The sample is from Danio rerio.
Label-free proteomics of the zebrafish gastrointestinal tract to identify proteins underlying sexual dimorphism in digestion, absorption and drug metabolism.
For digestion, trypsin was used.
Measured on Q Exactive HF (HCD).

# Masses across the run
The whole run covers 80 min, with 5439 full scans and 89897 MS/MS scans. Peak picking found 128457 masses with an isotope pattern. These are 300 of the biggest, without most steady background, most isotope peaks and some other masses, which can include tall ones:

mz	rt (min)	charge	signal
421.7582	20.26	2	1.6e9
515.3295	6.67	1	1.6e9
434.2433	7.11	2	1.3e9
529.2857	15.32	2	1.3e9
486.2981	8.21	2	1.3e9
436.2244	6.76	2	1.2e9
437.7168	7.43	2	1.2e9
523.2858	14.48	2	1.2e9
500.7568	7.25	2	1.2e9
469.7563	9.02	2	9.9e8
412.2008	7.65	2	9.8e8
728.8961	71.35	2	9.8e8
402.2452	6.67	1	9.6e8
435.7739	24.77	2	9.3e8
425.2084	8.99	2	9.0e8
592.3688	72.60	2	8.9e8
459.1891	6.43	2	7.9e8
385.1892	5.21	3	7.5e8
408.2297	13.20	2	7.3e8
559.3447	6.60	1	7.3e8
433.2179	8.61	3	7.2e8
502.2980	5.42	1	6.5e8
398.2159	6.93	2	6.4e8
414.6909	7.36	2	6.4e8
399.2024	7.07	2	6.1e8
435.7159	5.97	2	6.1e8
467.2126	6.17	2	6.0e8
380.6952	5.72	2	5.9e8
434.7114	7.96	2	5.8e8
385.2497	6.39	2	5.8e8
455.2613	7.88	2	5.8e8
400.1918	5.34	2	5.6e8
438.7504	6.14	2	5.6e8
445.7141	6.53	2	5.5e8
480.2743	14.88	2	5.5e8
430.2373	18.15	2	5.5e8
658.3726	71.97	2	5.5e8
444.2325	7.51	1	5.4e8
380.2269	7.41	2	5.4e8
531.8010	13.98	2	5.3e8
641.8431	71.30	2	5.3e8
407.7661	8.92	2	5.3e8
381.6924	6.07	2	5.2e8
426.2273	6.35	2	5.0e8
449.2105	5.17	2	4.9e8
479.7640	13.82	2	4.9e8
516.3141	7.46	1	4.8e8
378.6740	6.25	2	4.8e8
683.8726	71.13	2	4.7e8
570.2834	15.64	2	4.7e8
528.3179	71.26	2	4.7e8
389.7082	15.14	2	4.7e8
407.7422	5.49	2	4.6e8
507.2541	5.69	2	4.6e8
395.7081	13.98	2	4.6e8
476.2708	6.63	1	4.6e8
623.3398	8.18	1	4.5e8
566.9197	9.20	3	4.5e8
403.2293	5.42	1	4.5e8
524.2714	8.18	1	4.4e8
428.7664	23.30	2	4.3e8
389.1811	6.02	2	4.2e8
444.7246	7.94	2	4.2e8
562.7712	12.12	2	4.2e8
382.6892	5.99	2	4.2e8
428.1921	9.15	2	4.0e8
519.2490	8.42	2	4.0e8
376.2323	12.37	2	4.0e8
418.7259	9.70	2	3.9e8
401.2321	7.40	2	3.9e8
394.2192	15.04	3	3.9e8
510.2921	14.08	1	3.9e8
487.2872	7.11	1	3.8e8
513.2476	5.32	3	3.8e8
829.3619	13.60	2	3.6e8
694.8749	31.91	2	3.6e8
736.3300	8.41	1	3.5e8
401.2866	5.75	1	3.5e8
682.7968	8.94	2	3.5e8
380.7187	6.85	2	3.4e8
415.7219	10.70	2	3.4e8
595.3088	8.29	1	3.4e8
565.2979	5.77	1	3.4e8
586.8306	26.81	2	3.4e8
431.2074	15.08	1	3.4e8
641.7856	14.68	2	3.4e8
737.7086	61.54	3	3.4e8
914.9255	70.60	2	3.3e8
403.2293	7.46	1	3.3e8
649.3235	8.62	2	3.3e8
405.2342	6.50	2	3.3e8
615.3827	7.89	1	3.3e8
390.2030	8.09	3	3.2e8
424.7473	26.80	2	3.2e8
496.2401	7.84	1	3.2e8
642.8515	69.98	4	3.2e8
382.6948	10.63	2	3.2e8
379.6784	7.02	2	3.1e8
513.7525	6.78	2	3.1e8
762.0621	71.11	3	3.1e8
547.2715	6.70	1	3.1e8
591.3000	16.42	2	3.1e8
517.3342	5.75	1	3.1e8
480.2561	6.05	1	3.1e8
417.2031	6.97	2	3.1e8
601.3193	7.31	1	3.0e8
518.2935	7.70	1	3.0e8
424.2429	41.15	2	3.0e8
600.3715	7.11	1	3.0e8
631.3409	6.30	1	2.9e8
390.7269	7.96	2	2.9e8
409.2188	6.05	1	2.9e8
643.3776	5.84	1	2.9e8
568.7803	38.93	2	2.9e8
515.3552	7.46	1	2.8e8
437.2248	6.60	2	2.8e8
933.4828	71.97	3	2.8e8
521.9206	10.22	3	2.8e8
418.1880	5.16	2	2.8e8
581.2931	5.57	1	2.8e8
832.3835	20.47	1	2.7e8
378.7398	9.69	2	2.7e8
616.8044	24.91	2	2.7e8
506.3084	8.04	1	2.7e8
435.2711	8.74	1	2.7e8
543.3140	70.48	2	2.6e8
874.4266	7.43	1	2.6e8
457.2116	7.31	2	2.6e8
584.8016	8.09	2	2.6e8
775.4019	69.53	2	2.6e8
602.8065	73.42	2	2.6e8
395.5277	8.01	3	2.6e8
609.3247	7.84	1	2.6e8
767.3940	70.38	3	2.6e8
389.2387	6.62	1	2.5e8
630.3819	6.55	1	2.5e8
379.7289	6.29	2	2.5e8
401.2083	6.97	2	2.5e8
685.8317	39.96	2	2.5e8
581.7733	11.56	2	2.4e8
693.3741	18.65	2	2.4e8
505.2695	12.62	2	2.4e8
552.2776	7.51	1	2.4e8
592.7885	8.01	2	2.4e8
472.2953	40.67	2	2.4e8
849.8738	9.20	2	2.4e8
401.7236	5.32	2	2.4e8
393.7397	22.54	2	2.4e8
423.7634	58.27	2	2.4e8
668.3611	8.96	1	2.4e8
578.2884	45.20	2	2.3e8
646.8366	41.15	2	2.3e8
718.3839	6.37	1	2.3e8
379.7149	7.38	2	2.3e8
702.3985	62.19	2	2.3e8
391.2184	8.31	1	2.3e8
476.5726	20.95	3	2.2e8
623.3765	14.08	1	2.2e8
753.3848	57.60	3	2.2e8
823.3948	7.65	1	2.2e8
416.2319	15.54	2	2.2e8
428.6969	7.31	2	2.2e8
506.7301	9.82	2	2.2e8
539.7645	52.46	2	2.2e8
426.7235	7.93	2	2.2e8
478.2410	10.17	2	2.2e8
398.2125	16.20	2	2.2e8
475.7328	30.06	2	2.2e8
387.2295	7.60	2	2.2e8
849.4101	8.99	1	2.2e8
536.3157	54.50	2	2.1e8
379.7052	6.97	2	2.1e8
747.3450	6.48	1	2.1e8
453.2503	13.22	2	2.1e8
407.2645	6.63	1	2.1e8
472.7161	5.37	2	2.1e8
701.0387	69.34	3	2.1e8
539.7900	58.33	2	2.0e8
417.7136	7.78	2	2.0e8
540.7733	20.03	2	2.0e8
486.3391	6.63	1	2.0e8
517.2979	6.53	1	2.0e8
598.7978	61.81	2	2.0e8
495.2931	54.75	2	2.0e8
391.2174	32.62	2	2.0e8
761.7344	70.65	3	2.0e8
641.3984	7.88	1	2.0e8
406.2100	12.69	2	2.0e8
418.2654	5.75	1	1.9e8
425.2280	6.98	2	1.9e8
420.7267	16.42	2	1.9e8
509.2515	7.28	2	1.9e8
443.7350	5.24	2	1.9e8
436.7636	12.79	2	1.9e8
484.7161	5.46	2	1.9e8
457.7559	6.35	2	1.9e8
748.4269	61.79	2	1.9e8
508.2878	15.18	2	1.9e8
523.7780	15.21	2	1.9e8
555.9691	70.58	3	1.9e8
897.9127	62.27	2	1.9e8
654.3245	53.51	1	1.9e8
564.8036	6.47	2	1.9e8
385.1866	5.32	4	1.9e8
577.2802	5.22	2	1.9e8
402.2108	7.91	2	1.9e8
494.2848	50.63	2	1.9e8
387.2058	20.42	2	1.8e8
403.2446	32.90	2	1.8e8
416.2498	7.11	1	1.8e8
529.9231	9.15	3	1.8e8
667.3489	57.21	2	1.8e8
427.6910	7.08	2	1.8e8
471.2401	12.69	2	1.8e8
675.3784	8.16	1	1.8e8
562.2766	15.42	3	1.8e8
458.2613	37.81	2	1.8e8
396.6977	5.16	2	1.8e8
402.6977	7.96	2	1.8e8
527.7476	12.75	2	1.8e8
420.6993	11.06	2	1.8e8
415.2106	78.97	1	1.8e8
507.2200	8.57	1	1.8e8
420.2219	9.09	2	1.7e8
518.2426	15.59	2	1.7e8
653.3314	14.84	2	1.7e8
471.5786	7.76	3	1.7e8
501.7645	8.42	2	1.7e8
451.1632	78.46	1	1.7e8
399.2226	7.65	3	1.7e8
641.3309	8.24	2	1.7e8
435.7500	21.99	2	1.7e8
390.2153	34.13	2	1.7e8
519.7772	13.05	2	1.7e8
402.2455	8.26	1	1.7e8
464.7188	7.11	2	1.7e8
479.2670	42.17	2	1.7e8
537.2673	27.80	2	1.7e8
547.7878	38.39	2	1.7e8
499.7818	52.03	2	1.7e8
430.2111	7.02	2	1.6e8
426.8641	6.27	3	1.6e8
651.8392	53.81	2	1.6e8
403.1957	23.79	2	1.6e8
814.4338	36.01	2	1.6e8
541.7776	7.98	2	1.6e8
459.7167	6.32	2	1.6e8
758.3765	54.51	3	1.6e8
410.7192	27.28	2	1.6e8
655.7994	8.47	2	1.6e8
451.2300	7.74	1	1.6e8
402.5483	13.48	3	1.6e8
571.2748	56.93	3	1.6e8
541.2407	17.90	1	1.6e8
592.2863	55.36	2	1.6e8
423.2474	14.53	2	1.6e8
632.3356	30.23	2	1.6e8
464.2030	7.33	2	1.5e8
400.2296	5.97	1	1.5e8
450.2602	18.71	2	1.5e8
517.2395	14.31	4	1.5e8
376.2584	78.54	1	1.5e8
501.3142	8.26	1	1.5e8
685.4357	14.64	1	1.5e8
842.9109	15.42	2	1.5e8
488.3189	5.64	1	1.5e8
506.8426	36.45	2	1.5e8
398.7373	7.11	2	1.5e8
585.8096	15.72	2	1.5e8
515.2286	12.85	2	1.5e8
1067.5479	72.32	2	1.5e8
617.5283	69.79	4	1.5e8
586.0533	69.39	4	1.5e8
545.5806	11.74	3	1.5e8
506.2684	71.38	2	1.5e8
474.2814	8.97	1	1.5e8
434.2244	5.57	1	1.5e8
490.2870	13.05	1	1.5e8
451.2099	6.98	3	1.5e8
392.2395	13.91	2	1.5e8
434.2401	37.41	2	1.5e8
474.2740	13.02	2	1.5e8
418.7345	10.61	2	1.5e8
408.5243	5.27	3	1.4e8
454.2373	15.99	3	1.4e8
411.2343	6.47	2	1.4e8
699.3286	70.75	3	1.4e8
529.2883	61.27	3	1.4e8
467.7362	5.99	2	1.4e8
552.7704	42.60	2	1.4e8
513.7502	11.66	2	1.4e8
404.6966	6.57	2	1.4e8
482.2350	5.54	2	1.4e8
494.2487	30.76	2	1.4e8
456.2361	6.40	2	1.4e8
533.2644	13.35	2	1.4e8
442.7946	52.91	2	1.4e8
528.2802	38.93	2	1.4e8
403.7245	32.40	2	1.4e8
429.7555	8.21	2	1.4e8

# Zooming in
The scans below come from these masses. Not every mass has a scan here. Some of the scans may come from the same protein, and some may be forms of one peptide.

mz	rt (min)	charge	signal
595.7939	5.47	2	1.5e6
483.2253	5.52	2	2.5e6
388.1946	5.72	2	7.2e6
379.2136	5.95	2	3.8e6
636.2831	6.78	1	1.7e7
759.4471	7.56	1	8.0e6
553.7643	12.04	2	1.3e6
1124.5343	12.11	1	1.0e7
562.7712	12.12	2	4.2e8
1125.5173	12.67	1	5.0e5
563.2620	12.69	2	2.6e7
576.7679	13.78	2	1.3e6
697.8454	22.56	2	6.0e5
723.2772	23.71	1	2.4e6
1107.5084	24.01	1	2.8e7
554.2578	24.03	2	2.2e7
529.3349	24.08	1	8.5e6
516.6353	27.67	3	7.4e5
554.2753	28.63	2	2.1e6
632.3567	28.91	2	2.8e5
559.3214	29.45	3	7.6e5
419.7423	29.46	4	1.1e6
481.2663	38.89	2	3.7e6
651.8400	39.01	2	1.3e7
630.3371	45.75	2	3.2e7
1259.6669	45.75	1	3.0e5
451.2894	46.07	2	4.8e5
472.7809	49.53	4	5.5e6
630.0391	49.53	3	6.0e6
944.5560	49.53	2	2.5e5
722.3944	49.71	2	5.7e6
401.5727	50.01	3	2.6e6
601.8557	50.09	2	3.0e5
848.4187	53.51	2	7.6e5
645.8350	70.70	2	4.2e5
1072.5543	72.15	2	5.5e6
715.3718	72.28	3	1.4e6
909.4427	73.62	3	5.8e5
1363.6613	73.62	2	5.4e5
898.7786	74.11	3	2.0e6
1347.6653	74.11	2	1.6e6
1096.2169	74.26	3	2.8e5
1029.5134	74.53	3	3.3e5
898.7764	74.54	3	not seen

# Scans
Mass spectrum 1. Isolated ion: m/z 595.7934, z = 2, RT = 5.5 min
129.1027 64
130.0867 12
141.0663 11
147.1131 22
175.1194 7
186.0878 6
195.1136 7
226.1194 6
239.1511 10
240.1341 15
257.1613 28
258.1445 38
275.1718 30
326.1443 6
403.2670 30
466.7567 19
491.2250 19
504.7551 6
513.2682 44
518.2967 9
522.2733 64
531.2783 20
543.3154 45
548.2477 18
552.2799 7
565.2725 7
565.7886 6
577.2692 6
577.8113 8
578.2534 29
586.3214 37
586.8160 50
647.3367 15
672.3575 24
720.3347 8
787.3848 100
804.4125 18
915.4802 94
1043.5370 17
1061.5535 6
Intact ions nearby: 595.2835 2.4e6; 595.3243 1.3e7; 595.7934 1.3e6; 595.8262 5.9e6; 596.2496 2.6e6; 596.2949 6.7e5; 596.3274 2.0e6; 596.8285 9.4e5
Suggested sequence: SPTK(+57.02)GHDYTK
Assignment confidence: 20%
Next best: SPTKGH(+57.02)DYTK, probability 10%; SPTKGHD(+57.02)YTK, probability 5%
Same sequence; the site is what is uncertain.
Annotation for the leading candidate: 129.1027 = y1-H2O, 130.0867 = y1-NH3, 147.1131 = y1, 258.1445 = a3, 552.2799 = y9 2+, 647.3367 = b6-H2O, 720.3347 = y6

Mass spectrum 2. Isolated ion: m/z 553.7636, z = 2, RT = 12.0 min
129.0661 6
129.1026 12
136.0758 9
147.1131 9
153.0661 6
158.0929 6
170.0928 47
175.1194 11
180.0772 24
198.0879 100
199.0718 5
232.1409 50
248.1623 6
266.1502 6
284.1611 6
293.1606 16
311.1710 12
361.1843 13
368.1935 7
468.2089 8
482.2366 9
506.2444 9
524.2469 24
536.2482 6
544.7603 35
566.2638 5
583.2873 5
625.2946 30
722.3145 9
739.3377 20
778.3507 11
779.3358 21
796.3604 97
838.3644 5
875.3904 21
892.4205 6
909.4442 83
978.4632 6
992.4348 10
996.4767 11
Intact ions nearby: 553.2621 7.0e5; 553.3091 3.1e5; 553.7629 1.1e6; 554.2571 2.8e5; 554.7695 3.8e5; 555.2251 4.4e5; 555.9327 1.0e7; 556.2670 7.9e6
Suggested sequence: QS(-18.01)IGNTYEGR
Assignment confidence: 90%
Annotation: 136.0758 = immonium Y, 158.0929 = y1-NH3, 170.0928 = a2, 175.1194 = y1, 180.0772 = b2-H2O, 198.0879 = b2, 232.1409 = y2, 293.1606 = b3-H2O, 311.1710 = b3, 361.1843 = y3, 368.1935 = b4, 482.2366 = b5, 524.2469 = y4, 544.7603 = p-H2O 2+, 566.2638 = b6-NH3, 583.2873 = b6, 625.2946 = y5, 722.3145 = y6-NH3, 739.3377 = y6, 778.3507 = y7-H2O, 779.3358 = y7-NH3, 796.3604 = y7, 875.3904 = b8, 892.4205 = y8-NH3, 909.4442 = y8, 978.4632 = y9

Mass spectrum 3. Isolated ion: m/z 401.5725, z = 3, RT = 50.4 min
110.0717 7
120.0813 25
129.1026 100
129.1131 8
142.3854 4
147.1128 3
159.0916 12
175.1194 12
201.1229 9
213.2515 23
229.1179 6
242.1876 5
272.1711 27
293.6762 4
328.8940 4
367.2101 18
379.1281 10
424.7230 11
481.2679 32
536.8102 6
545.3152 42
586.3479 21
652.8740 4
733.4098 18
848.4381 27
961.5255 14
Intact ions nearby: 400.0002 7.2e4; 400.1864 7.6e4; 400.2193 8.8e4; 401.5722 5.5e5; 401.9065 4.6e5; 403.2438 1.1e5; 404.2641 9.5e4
Suggested sequence: IKLDFWKPR
Assignment confidence: 99%
Annotation: 120.0813 = immonium F, 129.1131 = immonium R, 159.0916 = immonium W, 175.1194 = y1, 201.1229 = int(LD-CO), 229.1179 = int(LD), 242.1876 = b2, 272.1711 = y2, 293.6762 = y4 2+, 367.2101 = y5 2+, 424.7230 = y6 2+, 481.2679 = y7 2+, 536.8102 = y8-NH3 2+, 545.3152 = y8 2+, 586.3479 = y4, 733.4098 = y5, 848.4381 = y6, 961.5255 = y7

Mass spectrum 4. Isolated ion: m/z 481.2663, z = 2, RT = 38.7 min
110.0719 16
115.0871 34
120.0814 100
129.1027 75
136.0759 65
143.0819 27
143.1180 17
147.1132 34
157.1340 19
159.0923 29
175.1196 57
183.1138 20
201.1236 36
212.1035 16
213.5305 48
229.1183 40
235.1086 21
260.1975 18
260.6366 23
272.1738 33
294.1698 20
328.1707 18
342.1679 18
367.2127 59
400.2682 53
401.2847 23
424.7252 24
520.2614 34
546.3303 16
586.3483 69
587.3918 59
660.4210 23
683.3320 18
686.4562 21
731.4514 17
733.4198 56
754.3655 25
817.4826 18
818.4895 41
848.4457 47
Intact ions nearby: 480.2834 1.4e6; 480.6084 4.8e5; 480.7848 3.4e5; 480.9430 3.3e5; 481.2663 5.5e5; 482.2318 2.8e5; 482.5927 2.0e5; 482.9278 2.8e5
Compared with scan 3, this peptide measures about 241.18 Da lighter. The peaks in common include scan 3's y1, y2, y4, y5, y5 2+, y6 and y6 2+.
Suggested sequence: LDFWKPR
Assignment confidence: 99%
Annotation: 120.0814 = immonium F, 159.0923 = immonium W, 175.1196 = y1, 201.1236 = a2, 229.1183 = b2, 272.1738 = y2, 367.2127 = y5 2+, 400.2682 = y3, 424.7252 = y6 2+, 586.3483 = y4, 733.4198 = y5, 848.4457 = y6
Apparently also in the isolation window: RHPEYAVSVLLR (3+), giving 294.1698 = b2, 520.2614 = b4, 587.3918 = y5, 683.3320 = b5, 686.4562 = y6, 754.3655 = b6

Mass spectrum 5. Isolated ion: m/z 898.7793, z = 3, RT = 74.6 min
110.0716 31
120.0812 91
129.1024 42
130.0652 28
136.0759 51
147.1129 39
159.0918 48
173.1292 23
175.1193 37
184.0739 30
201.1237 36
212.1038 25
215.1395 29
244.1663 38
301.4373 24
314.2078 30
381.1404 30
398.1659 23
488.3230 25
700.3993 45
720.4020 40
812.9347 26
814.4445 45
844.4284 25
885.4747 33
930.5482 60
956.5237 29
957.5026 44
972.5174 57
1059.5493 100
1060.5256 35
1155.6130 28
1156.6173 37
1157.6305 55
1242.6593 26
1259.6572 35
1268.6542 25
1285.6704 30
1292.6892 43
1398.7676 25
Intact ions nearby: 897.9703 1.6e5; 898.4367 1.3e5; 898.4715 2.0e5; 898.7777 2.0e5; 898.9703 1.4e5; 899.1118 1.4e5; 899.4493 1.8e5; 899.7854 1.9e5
Suggested sequence: YNSWATINDWAISISSANPDLISR
Assignment confidence: 90%
Annotation: 136.0759 = immonium Y, 159.0918 = immonium W, 175.1193 = y1, 314.2078 = int(ISI), 398.1659 = int(ANPD), 488.3230 = y4, 700.3993 = y6, 814.4445 = y7, 844.4284 = y23 3+, 885.4747 = y8, 972.5174 = y9, 1059.5493 = y10, 1155.6130 = y11-NH3, 1156.6173 = y11-NH3 isotope, 1259.6572 = y12

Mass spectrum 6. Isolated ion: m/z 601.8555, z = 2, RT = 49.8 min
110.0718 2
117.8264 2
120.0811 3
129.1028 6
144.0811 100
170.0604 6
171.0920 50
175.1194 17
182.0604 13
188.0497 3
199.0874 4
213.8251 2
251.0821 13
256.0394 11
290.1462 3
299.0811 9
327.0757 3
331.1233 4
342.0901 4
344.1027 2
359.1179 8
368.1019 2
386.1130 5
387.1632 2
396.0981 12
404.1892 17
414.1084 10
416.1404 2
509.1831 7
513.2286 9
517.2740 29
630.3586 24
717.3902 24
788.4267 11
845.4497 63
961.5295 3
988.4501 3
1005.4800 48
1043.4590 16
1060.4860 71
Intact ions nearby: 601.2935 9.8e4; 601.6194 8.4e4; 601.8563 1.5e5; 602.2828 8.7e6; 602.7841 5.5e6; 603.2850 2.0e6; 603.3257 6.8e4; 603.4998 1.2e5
Suggested sequence: IKLDFWKPR
Assignment confidence: 90%
Annotation: 120.0811 = immonium F, 175.1194 = y1, 961.5295 = y7

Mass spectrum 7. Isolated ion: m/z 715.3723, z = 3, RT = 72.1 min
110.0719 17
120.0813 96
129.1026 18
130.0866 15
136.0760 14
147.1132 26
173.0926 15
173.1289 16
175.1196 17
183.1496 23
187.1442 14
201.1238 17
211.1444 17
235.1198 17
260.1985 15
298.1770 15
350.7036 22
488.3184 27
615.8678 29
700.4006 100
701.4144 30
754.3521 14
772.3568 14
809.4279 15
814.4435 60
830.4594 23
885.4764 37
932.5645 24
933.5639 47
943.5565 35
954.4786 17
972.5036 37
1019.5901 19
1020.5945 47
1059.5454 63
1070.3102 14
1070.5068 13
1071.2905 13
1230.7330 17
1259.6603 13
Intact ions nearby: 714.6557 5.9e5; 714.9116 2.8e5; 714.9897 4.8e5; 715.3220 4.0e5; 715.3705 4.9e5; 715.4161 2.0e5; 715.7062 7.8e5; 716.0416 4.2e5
Relative to scan 5, this peptide measures about 550.22 Da lighter. The peaks in common include that scan's y1, y4, y6, y7, y8, y9, y10 and y12.
Suggested sequence: ATINDWAISISSANPDLISR
Assignment confidence: 99%
Annotation: 173.0926 = b2, 173.1289 = int(IS-CO), 175.1196 = y1, 201.1238 = int(IS), 350.7036 = y6 2+, 488.3184 = y4, 700.4006 = y6, 754.3521 = b7-H2O, 772.3568 = b7, 814.4435 = y7, 885.4764 = y8, 954.4786 = b9-H2O, 972.5036 = y9, 1059.5454 = y10, 1259.6603 = y12

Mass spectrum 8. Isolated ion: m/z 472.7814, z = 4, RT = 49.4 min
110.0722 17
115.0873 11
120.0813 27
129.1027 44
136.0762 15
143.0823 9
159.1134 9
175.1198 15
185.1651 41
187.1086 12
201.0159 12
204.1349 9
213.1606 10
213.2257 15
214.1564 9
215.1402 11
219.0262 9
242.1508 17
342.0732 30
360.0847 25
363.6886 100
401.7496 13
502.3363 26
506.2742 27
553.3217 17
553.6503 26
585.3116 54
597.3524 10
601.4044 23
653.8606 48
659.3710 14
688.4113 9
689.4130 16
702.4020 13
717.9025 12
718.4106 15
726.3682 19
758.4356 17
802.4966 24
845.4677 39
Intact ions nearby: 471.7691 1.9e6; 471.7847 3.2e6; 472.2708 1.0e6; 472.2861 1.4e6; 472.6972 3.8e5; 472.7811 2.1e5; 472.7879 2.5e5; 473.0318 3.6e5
Suggested sequence: VLQLKPINDEHVTIIR
Assignment confidence: 90%
Annotation: 110.0722 = immonium H, 175.1198 = y1, 185.1651 = a2, 213.1606 = b2, 502.3363 = y4, 601.4044 = y5, 653.8606 = y11 2+, 717.9025 = y12 2+, 718.4106 = y12 2+ isotope

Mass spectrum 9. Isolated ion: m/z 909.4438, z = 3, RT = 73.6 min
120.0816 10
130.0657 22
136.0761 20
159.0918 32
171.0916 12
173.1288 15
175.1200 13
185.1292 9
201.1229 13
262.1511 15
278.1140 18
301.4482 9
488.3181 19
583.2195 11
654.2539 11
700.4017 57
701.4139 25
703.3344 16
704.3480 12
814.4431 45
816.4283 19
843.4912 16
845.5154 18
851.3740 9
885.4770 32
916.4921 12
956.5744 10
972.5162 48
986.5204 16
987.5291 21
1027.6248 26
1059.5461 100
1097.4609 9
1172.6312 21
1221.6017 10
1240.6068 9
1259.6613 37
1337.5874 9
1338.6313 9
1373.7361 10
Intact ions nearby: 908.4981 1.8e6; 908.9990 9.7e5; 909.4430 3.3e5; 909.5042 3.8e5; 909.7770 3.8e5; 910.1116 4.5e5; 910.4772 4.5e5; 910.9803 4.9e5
Relative to scan 5, the neutral mass is about 31.99 Da heavier. Shared peaks include that scan's y1, y4, y6, y7, y8, y9, y10 and y12.
Suggested sequence: YNSW(+31.99)ATINDWAISISSANPDLISR
Assignment confidence: 85%
Annotation: 136.0761 = immonium Y, 159.0918 = immonium W, 173.1288 = int(IS-CO), 175.1200 = y1, 185.1292 = int(AI), 201.1229 = int(IS), 262.1511 = y2, 278.1140 = b2, 488.3181 = y4, 583.2195 = b4, 654.2539 = b5, 700.4017 = y6, 814.4431 = y7, 885.4770 = y8, 972.5162 = y9, 986.5204 = y18 2+, 1059.5461 = y10, 1097.4609 = b9, 1172.6312 = y11, 1259.6613 = y12

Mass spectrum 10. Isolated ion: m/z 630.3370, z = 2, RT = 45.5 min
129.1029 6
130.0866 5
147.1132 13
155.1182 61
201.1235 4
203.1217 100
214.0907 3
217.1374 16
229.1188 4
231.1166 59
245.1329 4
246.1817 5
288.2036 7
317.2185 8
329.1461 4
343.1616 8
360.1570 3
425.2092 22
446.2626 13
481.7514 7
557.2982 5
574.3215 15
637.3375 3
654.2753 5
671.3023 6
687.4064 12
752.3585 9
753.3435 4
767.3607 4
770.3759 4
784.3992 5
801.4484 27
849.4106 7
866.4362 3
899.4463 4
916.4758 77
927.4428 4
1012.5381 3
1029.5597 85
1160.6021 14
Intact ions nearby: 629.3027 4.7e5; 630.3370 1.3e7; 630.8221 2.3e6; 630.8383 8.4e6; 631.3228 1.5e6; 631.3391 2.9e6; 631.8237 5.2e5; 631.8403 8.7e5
Suggested sequence: VMIDNLQEAVK
Assignment confidence: 99%
Annotation: 129.1029 = y1-H2O, 130.0866 = y1-NH3, 147.1132 = y1, 201.1235 = int(ID-CO), 203.1217 = a2, 217.1374 = int(MI-CO), 229.1188 = int(ID), 231.1166 = b2, 245.1329 = int(MI), 246.1817 = y2, 317.2185 = y3, 329.1461 = int(QEA), 343.1616 = int(IDN), 360.1570 = int(MID), 446.2626 = y4, 557.2982 = y5-NH3, 574.3215 = y5, 687.4064 = y6, 801.4484 = y7, 899.4463 = y8-NH3, 916.4758 = y8, 1012.5381 = y9-NH3, 1029.5597 = y9, 1160.6021 = y10

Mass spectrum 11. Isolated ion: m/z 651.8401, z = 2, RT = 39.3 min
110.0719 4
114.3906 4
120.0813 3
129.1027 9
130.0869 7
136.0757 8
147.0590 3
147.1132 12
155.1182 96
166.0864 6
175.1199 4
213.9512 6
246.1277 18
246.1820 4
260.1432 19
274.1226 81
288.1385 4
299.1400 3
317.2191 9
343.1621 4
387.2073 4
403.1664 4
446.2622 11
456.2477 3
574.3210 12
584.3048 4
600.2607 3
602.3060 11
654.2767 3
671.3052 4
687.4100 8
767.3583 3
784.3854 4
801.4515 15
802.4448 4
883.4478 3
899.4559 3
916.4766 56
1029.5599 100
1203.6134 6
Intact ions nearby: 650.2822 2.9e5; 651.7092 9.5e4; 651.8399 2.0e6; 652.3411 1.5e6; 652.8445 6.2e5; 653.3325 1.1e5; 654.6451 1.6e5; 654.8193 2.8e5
Suggested sequence: unassigned

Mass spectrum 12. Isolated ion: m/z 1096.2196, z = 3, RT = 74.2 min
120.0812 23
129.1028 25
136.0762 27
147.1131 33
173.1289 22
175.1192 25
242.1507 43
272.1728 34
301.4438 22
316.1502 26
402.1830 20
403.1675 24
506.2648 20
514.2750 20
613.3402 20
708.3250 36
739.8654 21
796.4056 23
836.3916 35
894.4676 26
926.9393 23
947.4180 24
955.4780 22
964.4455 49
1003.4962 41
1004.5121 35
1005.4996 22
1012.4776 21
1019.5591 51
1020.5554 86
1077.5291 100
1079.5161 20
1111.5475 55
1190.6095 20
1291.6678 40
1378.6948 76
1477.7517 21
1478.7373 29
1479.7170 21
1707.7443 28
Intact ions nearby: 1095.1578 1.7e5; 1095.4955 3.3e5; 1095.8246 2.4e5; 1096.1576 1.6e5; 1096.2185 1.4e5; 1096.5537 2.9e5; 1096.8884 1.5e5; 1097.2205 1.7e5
Suggested sequence: SIDMTVDIHVPAAQLAM(+15.99)VSTILQQSDMEVK
Assignment confidence: 99%
Annotation: 129.1028 = y1-H2O, 147.1131 = y1, 173.1289 = a2, 242.1507 = int(QL), 316.1502 = b3, 506.2648 = y4, 708.3250 = y6, 739.8654 = b14 2+, 796.4056 = b15 2+, 836.3916 = y7, 947.4180 = y8-NH3, 964.4455 = y8, 1004.5121 = y18 2+, 1012.4776 = b9, 1077.5291 = y9, 1111.5475 = b10, 1190.6095 = y10, 1291.6678 = y11, 1378.6948 = y12, 1477.7517 = y13, 1478.7373 = b14

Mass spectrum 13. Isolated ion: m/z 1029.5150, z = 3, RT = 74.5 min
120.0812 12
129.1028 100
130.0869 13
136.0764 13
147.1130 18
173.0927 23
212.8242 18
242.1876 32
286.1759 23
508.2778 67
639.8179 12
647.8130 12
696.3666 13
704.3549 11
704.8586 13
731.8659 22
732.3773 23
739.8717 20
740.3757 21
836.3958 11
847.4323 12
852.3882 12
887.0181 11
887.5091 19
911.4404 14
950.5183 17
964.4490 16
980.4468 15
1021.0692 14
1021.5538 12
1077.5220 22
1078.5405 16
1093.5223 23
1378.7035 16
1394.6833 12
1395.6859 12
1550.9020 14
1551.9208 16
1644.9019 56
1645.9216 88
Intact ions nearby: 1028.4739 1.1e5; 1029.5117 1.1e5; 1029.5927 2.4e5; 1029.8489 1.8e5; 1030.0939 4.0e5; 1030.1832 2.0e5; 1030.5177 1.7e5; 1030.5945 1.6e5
Suggested sequence: DMTVDIHVP(+15.99)AAQLAMVSTILQQSDMEVK
Assignment confidence: 30%
Next best: DMTVDIHVPAAQLAM(+15.99)VSTILQQSDMEVK, probability 30%; DMTVDIHVPAAQLAMVSTILQQSDM(+15.99)EVK, probability 20%; DM(+15.99)TVDIHVPAAQLAMVSTILQQSDMEVK, probability 5%
Same sequence; the site is what is uncertain.
Annotation for the leading candidate: 129.1028 = y1-H2O, 130.0869 = y1-NH3, 147.1130 = y1, 647.8130 = b12 2+, 704.3549 = b13 2+, 704.8586 = b13 2+ isotope, 739.8717 = b14 2+, 740.3757 = b14 2+ isotope, 836.3958 = y7, 911.4404 = b8, 964.4490 = y8, 1077.5220 = y9, 1378.7035 = y12

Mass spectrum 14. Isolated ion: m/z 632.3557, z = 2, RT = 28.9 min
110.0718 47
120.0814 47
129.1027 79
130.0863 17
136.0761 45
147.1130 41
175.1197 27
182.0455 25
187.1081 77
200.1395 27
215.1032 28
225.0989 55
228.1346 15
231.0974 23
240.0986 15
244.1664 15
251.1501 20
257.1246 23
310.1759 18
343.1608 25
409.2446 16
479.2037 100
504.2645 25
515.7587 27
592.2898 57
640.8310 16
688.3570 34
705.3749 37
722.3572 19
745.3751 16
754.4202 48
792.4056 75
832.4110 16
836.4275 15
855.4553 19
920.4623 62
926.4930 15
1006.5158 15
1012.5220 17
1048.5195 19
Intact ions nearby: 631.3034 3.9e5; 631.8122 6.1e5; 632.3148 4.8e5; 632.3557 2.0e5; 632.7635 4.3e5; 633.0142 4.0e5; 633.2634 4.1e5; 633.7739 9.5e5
Suggested sequence: (-17.03)-QLLATPERPQK
Assignment confidence: 80%
Annotation: 129.1027 = y1-H2O, 130.0863 = y1-NH3, 147.1130 = y1, 409.2446 = b4, 754.4202 = y6

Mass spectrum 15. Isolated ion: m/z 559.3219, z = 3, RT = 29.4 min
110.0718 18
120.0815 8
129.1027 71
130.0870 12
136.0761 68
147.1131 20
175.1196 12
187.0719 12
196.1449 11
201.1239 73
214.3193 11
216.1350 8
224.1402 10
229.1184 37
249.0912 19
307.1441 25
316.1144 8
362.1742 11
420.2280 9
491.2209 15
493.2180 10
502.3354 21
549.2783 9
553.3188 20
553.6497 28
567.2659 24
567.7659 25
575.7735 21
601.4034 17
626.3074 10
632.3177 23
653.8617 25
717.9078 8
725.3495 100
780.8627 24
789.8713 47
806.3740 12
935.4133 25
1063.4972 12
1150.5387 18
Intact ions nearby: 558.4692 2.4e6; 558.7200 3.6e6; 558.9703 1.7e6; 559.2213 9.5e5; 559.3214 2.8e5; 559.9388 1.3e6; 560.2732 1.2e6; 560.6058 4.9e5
Relative to scan 8, this peptide measures about 212.15 Da lighter. Shared peaks include scan 8's y1, y4, y5, y11 2+ and y12 2+.
Suggested sequence: QLKPINDEHVTIIR
Assignment confidence: 90%
Annotation: 110.0718 = immonium H, 175.1196 = y1, 224.1402 = b2-H2O, 502.3354 = y4, 553.3188 = p-H2O 3+, 553.6497 = p-NH3 3+, 601.4034 = y5, 653.8617 = y11 2+, 717.9078 = y12 2+

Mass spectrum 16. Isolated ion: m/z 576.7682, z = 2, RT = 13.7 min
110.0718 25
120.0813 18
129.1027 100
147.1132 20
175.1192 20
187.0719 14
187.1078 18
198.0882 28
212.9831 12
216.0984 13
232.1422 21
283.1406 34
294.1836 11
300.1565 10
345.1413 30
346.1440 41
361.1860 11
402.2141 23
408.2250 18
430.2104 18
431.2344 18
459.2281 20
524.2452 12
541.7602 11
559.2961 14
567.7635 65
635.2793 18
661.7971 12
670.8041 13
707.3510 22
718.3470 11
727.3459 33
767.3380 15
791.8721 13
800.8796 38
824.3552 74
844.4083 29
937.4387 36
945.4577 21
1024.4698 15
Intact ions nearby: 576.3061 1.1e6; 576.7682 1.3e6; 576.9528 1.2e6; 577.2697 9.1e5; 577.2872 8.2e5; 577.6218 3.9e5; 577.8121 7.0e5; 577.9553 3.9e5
Relative to scan 2, the neutral mass is about 46.01 Da heavier. Shared peaks include that scan's y1, y2, y3 and y4. Shifted by that mass: that scan's y9 to 1024.4698.
Suggested sequence: QSIGNT(+27.99)YEGR
Assignment confidence: 90%
Annotation: 175.1192 = y1, 198.0882 = b2-H2O, 216.0984 = b2, 232.1422 = y2, 361.1860 = y3, 524.2452 = y4, 567.7635 = p-H2O 2+, 635.2793 = y5-H2O, 767.3380 = y6, 824.3552 = y7, 937.4387 = y8, 1024.4698 = y9

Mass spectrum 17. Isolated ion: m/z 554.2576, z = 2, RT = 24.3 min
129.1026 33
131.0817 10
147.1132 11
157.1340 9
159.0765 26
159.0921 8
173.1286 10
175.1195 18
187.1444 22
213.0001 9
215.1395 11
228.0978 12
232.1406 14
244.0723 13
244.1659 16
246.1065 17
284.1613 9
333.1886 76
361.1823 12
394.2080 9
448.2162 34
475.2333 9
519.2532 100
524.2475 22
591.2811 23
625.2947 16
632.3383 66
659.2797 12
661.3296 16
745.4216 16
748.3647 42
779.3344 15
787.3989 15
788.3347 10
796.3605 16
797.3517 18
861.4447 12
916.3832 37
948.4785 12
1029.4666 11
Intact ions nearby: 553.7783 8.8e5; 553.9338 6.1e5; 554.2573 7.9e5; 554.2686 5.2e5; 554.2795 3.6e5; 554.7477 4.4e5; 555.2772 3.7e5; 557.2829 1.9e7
Compared with scan 2, this peptide measures about 0.99 Da heavier. Shared peaks include that scan's y1, y2, y3, y4, y5 and y7.
Suggested sequence: (-17.03)-QSIGNTYEGR
Assignment confidence: 99%
Annotation: 175.1195 = y1, 232.1406 = y2, 284.1613 = a3, 361.1823 = y3, 524.2475 = y4, 625.2947 = y5, 779.3344 = y7-NH3, 796.3605 = y7

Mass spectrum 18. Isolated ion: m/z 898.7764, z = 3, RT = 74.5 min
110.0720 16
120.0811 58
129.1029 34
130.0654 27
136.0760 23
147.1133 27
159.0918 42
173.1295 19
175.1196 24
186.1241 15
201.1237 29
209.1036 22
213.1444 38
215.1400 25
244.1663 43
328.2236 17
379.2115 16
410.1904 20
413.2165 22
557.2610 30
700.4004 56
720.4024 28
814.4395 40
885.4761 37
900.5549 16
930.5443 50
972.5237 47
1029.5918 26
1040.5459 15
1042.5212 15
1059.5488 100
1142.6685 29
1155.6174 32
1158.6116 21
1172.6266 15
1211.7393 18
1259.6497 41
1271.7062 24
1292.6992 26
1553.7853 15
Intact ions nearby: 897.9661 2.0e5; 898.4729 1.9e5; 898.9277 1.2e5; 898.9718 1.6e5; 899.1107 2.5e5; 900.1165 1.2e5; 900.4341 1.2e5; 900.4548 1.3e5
Same precursor as scan 5 and at about the same time. The peaks in common include scan 5's y1, y6, y7, y8, y9, y10 and y12.
Suggested sequence: YNSWATINDWAISISSANPDLISR
Assignment confidence: 90%
Annotation: 136.0760 = immonium Y, 159.0918 = immonium W, 175.1196 = y1, 700.4004 = y6, 814.4395 = y7, 885.4761 = y8, 972.5237 = y9, 1042.5212 = y10-NH3, 1059.5488 = y10, 1155.6174 = y11-NH3, 1172.6266 = y11, 1259.6497 = y12

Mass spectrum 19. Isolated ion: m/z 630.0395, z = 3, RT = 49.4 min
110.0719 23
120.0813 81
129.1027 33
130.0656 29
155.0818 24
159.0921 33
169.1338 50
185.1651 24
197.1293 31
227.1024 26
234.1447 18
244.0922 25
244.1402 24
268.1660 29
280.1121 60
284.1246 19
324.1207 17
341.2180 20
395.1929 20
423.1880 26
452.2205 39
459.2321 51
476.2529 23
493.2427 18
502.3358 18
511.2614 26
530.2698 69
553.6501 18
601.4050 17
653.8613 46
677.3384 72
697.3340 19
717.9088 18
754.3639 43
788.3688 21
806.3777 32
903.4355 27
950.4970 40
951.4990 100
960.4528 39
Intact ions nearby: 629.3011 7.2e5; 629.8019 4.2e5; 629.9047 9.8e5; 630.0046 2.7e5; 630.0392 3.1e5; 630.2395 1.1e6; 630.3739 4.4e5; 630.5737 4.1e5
The same neutral mass as scan 8, in a different charge state and at about the same time. The peaks in common include that scan's y4, y5, y11 2+ and y12 2+.
Suggested sequence: VLQLKPINDEHVTIIR
Assignment confidence: 90%
Annotation: 110.0719 = immonium H, 185.1651 = a2, 341.2180 = b3, 502.3358 = y4, 601.4050 = y5, 653.8613 = y11 2+, 717.9088 = y12 2+

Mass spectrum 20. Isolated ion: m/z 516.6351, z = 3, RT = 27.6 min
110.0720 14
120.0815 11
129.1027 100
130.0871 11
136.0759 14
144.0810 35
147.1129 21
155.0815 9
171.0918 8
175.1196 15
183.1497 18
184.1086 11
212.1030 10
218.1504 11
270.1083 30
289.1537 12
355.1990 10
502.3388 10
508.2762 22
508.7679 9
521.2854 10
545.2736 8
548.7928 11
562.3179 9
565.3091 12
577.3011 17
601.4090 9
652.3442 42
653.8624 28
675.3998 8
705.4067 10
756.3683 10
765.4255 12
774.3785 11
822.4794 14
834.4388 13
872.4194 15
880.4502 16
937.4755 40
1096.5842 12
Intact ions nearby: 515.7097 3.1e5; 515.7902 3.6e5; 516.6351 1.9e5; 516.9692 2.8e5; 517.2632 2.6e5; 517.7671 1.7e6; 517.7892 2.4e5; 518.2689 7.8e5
Against scan 15, the neutral mass is about 128.06 Da lighter. Recurring here: that scan's y1, y4, y5 and y11 2+.
Suggested sequence: LKPINDEHVTIIR
Assignment confidence: 90%
Annotation: 110.0720 = immonium H, 175.1196 = y1, 218.1504 = b4-NH3 2+, 502.3388 = y4, 548.7928 = y9 2+, 565.3091 = b10-H2O 2+, 601.4090 = y5, 653.8624 = y11 2+, 1096.5842 = y9

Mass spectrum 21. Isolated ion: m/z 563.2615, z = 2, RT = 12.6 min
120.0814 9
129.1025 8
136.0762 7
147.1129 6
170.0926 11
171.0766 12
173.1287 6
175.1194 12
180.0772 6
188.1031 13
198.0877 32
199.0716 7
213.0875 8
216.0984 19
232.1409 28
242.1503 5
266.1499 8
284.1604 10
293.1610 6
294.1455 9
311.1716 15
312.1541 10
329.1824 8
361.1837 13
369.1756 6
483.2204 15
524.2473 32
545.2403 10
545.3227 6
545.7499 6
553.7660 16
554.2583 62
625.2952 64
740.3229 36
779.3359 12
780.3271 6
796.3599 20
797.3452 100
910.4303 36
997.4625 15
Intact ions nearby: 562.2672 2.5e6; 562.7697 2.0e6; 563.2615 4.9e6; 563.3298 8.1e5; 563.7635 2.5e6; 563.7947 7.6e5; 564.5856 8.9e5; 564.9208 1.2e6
Relative to scan 17, the neutral mass is about 18.01 Da heavier. Recurring here: that scan's y1, y2, y3, y4 and y5.
Suggested sequence: QSIGN(+0.98)TYEGR
Assignment confidence: 99%
Annotation: 136.0762 = immonium Y, 175.1194 = y1, 188.1031 = a2, 198.0877 = b2-H2O, 199.0716 = b2-NH3, 216.0984 = b2, 232.1409 = y2, 311.1716 = b3-H2O, 312.1541 = b3-NH3, 329.1824 = b3, 361.1837 = y3, 369.1756 = b4-NH3, 483.2204 = b5-H2O, 524.2473 = y4, 554.2583 = p-H2O 2+, 625.2952 = y5, 740.3229 = y6, 779.3359 = y7-H2O, 797.3452 = y7, 910.4303 = y8, 997.4625 = y9

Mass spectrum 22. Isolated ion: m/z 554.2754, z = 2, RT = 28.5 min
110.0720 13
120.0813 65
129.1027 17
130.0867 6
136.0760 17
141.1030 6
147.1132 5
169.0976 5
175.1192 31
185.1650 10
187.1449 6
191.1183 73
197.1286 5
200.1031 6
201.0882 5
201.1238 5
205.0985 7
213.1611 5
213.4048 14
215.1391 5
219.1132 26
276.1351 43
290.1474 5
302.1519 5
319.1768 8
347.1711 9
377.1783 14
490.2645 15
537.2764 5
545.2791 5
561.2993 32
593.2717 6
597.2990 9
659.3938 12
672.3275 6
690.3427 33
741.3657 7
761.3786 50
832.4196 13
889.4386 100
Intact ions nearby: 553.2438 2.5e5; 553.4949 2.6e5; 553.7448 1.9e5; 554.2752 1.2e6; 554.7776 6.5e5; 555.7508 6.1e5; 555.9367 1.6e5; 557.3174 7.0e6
Suggested sequence: AFGAAEAISDR
Assignment confidence: 99%
Annotation: 120.0813 = immonium F, 175.1192 = y1, 191.1183 = a2, 200.1031 = int(GAA), 201.0882 = int(AE), 201.1238 = int(IS), 205.0985 = int(FG), 219.1132 = b2, 276.1351 = b3, 290.1474 = y2, 319.1768 = a4, 347.1711 = b4, 377.1783 = y3, 490.2645 = y4, 561.2993 = y5, 672.3275 = y6-H2O, 690.3427 = y6, 761.3786 = y7, 832.4196 = y8, 889.4386 = y9

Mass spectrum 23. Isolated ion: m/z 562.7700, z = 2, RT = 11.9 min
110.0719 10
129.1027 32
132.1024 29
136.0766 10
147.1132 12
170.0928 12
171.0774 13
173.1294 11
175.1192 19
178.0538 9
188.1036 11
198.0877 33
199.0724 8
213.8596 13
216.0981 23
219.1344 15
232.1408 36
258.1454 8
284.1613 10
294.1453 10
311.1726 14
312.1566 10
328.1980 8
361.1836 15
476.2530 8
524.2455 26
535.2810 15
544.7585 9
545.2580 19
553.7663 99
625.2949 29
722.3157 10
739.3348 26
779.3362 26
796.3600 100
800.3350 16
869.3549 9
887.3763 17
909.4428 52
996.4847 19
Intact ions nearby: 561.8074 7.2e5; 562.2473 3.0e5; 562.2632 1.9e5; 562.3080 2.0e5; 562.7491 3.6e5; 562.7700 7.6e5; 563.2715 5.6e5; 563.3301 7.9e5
Against scan 21, this peptide measures about 0.98 Da lighter. Recurring here: scan 21's b2, y1, y2, y3, y4 and y5. Shifted by that mass: that scan's y6 to 739.3348, y7 to 796.3600, y8 to 909.4428, y9 to 996.4847.
Suggested sequence: QSIGNTYEGR
Assignment confidence: 99%
Annotation: 136.0766 = immonium Y, 175.1192 = y1, 188.1036 = a2, 198.0877 = b2-H2O, 199.0724 = b2-NH3, 216.0981 = b2, 232.1408 = y2, 258.1454 = int(SIG), 311.1726 = b3-H2O, 312.1566 = b3-NH3, 361.1836 = y3, 524.2455 = y4, 553.7663 = p-H2O 2+, 625.2949 = y5, 722.3157 = y6-NH3, 739.3348 = y6, 779.3362 = y7-NH3, 796.3600 = y7, 909.4428 = y8, 996.4847 = y9

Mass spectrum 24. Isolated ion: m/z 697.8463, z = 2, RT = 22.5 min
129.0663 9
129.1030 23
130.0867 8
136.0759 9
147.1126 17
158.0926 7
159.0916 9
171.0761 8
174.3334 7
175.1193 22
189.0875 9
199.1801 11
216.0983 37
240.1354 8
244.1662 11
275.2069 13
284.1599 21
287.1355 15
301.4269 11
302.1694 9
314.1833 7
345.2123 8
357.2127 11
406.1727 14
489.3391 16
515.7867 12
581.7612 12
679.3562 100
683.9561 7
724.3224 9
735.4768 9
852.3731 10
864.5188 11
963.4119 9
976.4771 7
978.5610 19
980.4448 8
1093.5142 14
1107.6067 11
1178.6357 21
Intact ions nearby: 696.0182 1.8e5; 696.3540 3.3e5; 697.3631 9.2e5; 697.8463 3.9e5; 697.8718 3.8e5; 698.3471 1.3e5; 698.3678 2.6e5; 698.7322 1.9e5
Suggested sequence: STILQQSDM(+15.99)EVK
Assignment confidence: 99%
Annotation: 129.1030 = y1-H2O, 130.0867 = y1-NH3, 147.1126 = y1, 171.0761 = b2-H2O, 189.0875 = b2, 284.1599 = b3-H2O, 302.1694 = b3, 357.2127 = y3-H2O, 724.3224 = y6, 852.3731 = y7, 963.4119 = y8-NH3, 980.4448 = y8, 1093.5142 = y9

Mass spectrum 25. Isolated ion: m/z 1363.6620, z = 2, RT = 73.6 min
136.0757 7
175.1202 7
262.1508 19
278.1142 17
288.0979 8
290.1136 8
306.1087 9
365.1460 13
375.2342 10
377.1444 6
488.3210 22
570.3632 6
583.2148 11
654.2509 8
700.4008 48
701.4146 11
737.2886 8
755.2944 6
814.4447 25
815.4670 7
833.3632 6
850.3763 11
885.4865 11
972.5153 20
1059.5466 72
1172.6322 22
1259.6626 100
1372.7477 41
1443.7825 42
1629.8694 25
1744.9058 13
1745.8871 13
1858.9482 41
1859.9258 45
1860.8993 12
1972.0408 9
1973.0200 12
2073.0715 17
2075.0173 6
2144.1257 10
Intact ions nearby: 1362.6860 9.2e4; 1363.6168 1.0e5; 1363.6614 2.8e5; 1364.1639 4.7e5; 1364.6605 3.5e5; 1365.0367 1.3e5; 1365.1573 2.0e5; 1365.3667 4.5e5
Same neutral mass as scan 9, in a different charge state and at about the same time. The peaks in common include scan 9's y4, y6, y7, y8, y9, y10, y11 and y12.
Suggested sequence: YNSW(+31.99)ATINDWAISISSANPDLISR
Assignment confidence: 90%
Annotation: 136.0757 = immonium Y, 175.1202 = y1, 262.1508 = y2, 278.1142 = b2, 288.0979 = int(SW(+31.99)-H2O), 290.1136 = int(W(+31.99)A), 306.1087 = int(SW(+31.99)), 365.1460 = b3, 375.2342 = y3, 377.1444 = int(SW(+31.99)A), 488.3210 = y4, 583.2148 = b4, 654.2509 = b5, 700.4008 = y6, 737.2886 = b6-H2O, 755.2944 = b6, 814.4447 = y7, 850.3763 = b7-H2O, 885.4865 = y8, 972.5153 = y9, 1059.5466 = y10, 1172.6322 = y11, 1259.6626 = y12, 1372.7477 = y13, 1443.7825 = y14, 1629.8694 = y15, 1744.9058 = y16, 1858.9482 = y17, 1972.0408 = y18, 2073.0715 = y19, 2144.1257 = y20

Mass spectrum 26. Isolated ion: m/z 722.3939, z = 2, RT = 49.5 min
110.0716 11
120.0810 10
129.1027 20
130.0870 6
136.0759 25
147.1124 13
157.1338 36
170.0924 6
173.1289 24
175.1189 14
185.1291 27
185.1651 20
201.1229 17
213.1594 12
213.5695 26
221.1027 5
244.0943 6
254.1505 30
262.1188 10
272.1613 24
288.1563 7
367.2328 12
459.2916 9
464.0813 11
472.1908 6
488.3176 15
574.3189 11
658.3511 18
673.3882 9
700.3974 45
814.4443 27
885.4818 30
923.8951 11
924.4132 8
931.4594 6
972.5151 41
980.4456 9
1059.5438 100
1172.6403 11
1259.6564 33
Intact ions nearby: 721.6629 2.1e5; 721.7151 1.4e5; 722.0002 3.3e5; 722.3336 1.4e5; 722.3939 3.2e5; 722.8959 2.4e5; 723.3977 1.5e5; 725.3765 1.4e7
Compared with scan 7, this peptide measures about 700.32 Da lighter. Recurring here: scan 7's y1, y4, y6, y7, y8, y9, y10 and y12.
Suggested sequence: AISISSANPDLISR
Assignment confidence: 99%
Annotation: 157.1338 = a2, 173.1289 = int(IS-CO), 175.1189 = y1, 185.1291 = b2, 201.1229 = int(IS), 254.1505 = b3-H2O, 272.1613 = b3, 288.1563 = int(SIS), 367.2328 = b4-H2O, 488.3176 = y4, 700.3974 = y6, 814.4443 = y7, 885.4818 = y8, 972.5151 = y9, 1059.5438 = y10, 1172.6403 = y11, 1259.6564 = y12

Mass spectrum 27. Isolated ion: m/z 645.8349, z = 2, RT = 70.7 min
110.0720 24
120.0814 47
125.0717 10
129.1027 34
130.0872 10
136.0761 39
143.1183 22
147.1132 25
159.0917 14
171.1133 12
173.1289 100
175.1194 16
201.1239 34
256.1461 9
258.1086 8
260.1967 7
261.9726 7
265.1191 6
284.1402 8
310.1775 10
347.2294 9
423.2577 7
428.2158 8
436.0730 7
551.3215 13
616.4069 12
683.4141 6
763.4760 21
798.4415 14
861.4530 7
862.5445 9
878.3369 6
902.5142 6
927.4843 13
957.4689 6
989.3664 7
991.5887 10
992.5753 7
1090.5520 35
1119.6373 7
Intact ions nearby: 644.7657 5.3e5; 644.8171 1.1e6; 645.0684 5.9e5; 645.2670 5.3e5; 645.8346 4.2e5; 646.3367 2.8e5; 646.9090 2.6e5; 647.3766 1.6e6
Suggested sequence: TVYEDFLLYK
Assignment confidence: 99%
Annotation: 120.0814 = immonium F, 129.1027 = y1-H2O, 130.0872 = y1-NH3, 136.0761 = immonium Y, 147.1132 = y1, 173.1289 = a2, 201.1239 = b2, 310.1775 = y2, 423.2577 = y3, 683.4141 = y5, 798.4415 = y6, 927.4843 = y7, 1090.5520 = y8

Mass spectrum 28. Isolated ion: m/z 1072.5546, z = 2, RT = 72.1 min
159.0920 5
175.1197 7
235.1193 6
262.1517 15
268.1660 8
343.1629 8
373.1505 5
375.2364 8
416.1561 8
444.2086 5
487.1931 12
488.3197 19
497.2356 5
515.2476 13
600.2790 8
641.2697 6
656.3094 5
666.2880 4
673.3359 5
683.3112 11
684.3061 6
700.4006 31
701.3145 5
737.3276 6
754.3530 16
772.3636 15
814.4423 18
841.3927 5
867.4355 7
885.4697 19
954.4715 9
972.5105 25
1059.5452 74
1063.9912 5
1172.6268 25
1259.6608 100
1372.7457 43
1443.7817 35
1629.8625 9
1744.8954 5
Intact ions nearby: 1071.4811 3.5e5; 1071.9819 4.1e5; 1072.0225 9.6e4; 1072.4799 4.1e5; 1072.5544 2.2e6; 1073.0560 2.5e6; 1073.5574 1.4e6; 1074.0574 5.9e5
Same neutral mass as scan 7, in a different charge state and at about the same time. Shared peaks include scan 7's b7, y1, y4, y6, y7, y9, y10 and y12.
Suggested sequence: ATINDWAISISSANPDLISR
Assignment confidence: 99%
Annotation: 159.0920 = immonium W, 175.1197 = y1, 262.1517 = y2, 268.1660 = b3-H2O, 343.1629 = int(IND), 373.1505 = int(DWA), 375.2364 = y3, 416.1561 = int(NDW), 444.2086 = int(TIND), 487.1931 = int(NDWA), 488.3197 = y4, 497.2356 = b5-H2O, 515.2476 = b5, 683.3112 = b6-H2O, 684.3061 = b6-NH3, 700.4006 = y6, 754.3530 = b7-H2O, 772.3636 = b7, 814.4423 = y7, 867.4355 = b8-H2O, 954.4715 = b9-H2O, 972.5105 = y9, 1059.5452 = y10, 1172.6268 = y11, 1259.6608 = y12, 1372.7457 = y13, 1443.7817 = y14, 1629.8625 = y15, 1744.8954 = y16

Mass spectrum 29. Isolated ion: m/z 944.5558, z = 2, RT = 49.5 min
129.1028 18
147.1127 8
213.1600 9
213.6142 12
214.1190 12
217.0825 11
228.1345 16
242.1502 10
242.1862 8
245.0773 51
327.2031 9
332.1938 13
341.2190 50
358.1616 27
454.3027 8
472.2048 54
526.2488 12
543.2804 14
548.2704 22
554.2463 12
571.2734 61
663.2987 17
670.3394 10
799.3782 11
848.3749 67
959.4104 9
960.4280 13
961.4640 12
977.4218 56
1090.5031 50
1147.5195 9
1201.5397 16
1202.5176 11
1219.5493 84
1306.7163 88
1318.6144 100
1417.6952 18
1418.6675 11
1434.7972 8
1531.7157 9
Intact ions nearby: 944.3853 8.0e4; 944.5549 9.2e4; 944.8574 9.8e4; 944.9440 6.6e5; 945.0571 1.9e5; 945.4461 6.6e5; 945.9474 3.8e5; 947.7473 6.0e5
Suggested sequence: VLQLKPINDEHVTIIR
Assignment confidence: 90%
Annotation: 213.1600 = b2, 341.2190 = b3, 454.3027 = b4, 1306.7163 = y11, 1434.7972 = y12
Apparently also in the isolation window: DELNVVEIEGQDSEGQK (2+), giving 147.1127 = y1, 245.0773 = b2, 332.1938 = y3, 358.1616 = b3, 472.2048 = b4, 548.2704 = y5, 571.2734 = b5, 663.2987 = y6, 670.3394 = b6, 848.3749 = y8, 977.4218 = y9, 1090.5031 = y10, 1219.5493 = y11, 1318.6144 = y12, 1531.7157 = y14

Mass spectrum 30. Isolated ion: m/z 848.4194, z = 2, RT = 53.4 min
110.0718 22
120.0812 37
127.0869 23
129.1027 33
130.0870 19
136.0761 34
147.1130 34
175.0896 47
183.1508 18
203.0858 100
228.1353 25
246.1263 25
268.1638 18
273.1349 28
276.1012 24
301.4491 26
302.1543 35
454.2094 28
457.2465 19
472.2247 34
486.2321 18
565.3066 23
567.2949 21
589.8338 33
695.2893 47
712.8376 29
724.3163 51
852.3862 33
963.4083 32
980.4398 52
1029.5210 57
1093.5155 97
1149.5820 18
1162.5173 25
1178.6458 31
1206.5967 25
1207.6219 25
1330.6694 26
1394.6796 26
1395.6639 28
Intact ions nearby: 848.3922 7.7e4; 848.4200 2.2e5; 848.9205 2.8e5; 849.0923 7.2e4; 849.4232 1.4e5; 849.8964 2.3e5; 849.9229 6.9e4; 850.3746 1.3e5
Against scan 24, the neutral mass is about 301.15 Da heavier. The peaks in common include that scan's y1, y6, y7, y8 and y9.
Suggested sequence: AMVSTILQQSDM(+15.99)EVK
Assignment confidence: 99%
Annotation: 129.1027 = y1-H2O, 130.0870 = y1-NH3, 147.1130 = y1, 175.0896 = a2, 203.0858 = b2, 302.1543 = b3, 472.2247 = b5-H2O, 724.3163 = y6, 852.3862 = y7, 963.4083 = y8-NH3, 980.4398 = y8, 1029.5210 = y9-CH4SO, 1093.5155 = y9, 1206.5967 = y10, 1394.6796 = y12

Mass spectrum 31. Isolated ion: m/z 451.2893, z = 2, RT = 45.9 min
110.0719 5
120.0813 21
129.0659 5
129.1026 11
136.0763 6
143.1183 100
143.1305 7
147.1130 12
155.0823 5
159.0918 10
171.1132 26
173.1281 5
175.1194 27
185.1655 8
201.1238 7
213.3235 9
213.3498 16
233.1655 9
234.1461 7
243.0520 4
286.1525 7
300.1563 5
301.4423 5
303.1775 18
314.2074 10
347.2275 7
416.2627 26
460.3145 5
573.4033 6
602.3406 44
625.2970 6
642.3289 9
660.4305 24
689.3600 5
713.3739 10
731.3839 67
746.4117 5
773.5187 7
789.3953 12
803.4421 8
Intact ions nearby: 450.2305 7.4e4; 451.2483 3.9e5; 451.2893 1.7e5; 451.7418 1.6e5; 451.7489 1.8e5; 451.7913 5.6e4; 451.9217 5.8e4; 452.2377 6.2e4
Suggested sequence: GAISLIISK
Assignment confidence: 90%
Annotation: 129.0659 = b2, 129.1026 = y1-H2O, 147.1130 = y1, 234.1461 = y2, 347.2275 = y3, 460.3145 = y4, 573.4033 = y5, 660.4305 = y6, 773.5187 = y7

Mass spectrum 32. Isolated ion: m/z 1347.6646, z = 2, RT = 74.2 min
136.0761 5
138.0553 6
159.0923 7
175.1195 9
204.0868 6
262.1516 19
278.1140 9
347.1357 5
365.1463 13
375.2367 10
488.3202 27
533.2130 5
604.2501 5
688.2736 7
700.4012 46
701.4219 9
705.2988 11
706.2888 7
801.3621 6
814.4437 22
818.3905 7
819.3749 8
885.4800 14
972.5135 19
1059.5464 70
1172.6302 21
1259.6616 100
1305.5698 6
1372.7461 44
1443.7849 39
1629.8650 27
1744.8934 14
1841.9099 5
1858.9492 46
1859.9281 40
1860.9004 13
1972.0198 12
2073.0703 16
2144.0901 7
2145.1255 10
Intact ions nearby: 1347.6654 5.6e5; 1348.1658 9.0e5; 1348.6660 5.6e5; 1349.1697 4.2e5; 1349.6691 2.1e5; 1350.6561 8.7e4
The same neutral mass as scan 5, in a different charge state and at about the same time. Recurring here: that scan's y1, y4, y6, y7, y8, y9, y10 and y12.
Suggested sequence: YNSWATINDWAISISSANPDLISR
Assignment confidence: 99%
Annotation: 136.0761 = immonium Y, 159.0923 = immonium W, 175.1195 = y1, 262.1516 = y2, 278.1140 = b2, 347.1357 = b3-H2O, 365.1463 = b3, 375.2367 = y3, 488.3202 = y4, 533.2130 = b4-H2O, 604.2501 = b5-H2O, 700.4012 = y6, 705.2988 = b6-H2O, 706.2888 = b6-NH3, 814.4437 = y7, 818.3905 = b7-H2O, 819.3749 = b7-NH3, 885.4800 = y8, 972.5135 = y9, 1059.5464 = y10, 1172.6302 = y11, 1259.6616 = y12, 1372.7461 = y13, 1443.7849 = y14, 1629.8650 = y15, 1744.8934 = y16, 1841.9099 = y17-NH3, 1858.9492 = y17, 1972.0198 = y18, 2073.0703 = y19, 2144.0901 = y20

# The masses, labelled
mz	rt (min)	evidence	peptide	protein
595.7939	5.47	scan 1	SPTK(+57.02)GHDYTK (only a guess)	cpb1, if the peptide is right
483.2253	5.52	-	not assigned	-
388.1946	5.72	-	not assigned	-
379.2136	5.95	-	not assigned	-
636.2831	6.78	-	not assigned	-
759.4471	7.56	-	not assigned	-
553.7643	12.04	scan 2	QS(-18.01)IGNTYEGR	cpb1
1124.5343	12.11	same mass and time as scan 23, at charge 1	QSIGNTYEGR	cpb1
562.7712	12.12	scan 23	QSIGNTYEGR	cpb1
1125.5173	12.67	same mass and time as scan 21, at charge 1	QSIGN(+0.98)TYEGR	cpb1
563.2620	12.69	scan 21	QSIGN(+0.98)TYEGR	cpb1
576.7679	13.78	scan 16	QSIGNT(+27.99)YEGR	cpb1
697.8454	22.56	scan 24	STILQQSDM(+15.99)EVK	cpb1
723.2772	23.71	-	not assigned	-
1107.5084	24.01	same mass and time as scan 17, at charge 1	(-17.03)-QSIGNTYEGR	cpb1
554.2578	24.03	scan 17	(-17.03)-QSIGNTYEGR	cpb1
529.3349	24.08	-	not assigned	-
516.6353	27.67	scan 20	LKPINDEHVTIIR	cpb1
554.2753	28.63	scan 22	AFGAAEAISDR	ctsba
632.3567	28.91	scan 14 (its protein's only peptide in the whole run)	(-17.03)-QLLATPERPQK (uncertain)	Uncharacterized protein LOC550490 (Q568E7), if the peptide is right (rests on one peptide)
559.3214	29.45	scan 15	QLKPINDEHVTIIR	cpb1
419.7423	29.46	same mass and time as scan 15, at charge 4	QLKPINDEHVTIIR	cpb1
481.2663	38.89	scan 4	LDFWKPR	cpb1
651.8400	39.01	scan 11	not assigned	-
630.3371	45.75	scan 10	VMIDNLQEAVK	cpb1
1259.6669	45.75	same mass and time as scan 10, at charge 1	VMIDNLQEAVK	cpb1
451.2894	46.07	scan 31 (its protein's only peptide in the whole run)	GAISLIISK	ipmka (rests on one peptide)
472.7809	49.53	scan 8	VLQLKPINDEHVTIIR	cpb1
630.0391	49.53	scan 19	VLQLKPINDEHVTIIR	cpb1
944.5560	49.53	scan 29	VLQLKPINDEHVTIIR	cpb1
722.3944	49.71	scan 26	AISISSANPDLISR	cpb1
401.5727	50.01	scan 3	IKLDFWKPR	cpb1
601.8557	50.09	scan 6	IKLDFWKPR	cpb1
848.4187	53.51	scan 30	AMVSTILQQSDM(+15.99)EVK	cpb1
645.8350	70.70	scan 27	TVYEDFLLYK	ctsba
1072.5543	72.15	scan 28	ATINDWAISISSANPDLISR	cpb1
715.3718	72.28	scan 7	ATINDWAISISSANPDLISR	cpb1
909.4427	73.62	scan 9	YNSW(+31.99)ATINDWAISISSANPDLISR	cpb1
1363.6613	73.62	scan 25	YNSW(+31.99)ATINDWAISISSANPDLISR	cpb1
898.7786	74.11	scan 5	YNSWATINDWAISISSANPDLISR	cpb1
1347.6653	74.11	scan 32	YNSWATINDWAISISSANPDLISR	cpb1
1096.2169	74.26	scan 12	SIDMTVDIHVPAAQLAM(+15.99)VSTILQQSDMEVK	cpb1
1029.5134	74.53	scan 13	DMTVDIHVP(+15.99)AAQLAMVSTILQQSDMEVK (site uncertain)	cpb1
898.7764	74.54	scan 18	YNSWATINDWAISISSANPDLISR	cpb1

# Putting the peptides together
- Scans 2, 3, 4, 5, 6, 7, 8, 9, 10, 12, 13, 15, 16, 17, 18, 19, 20, 21, 23, 24, 25, 26, 28, 29, 30 and 32: 14 peptides of Carboxypeptidase B (cpb1, F1QJN9). These scans cover residues 25-40, 46-54, 60-100 and 117-150 of its 416 residues. Scan 1 may belong here too.
- Scans 22 and 27: 2 peptides of Cathepsin B (ctsba, Q6PH75). These scans cover residues 109-119 and 253-262 of its 330 residues.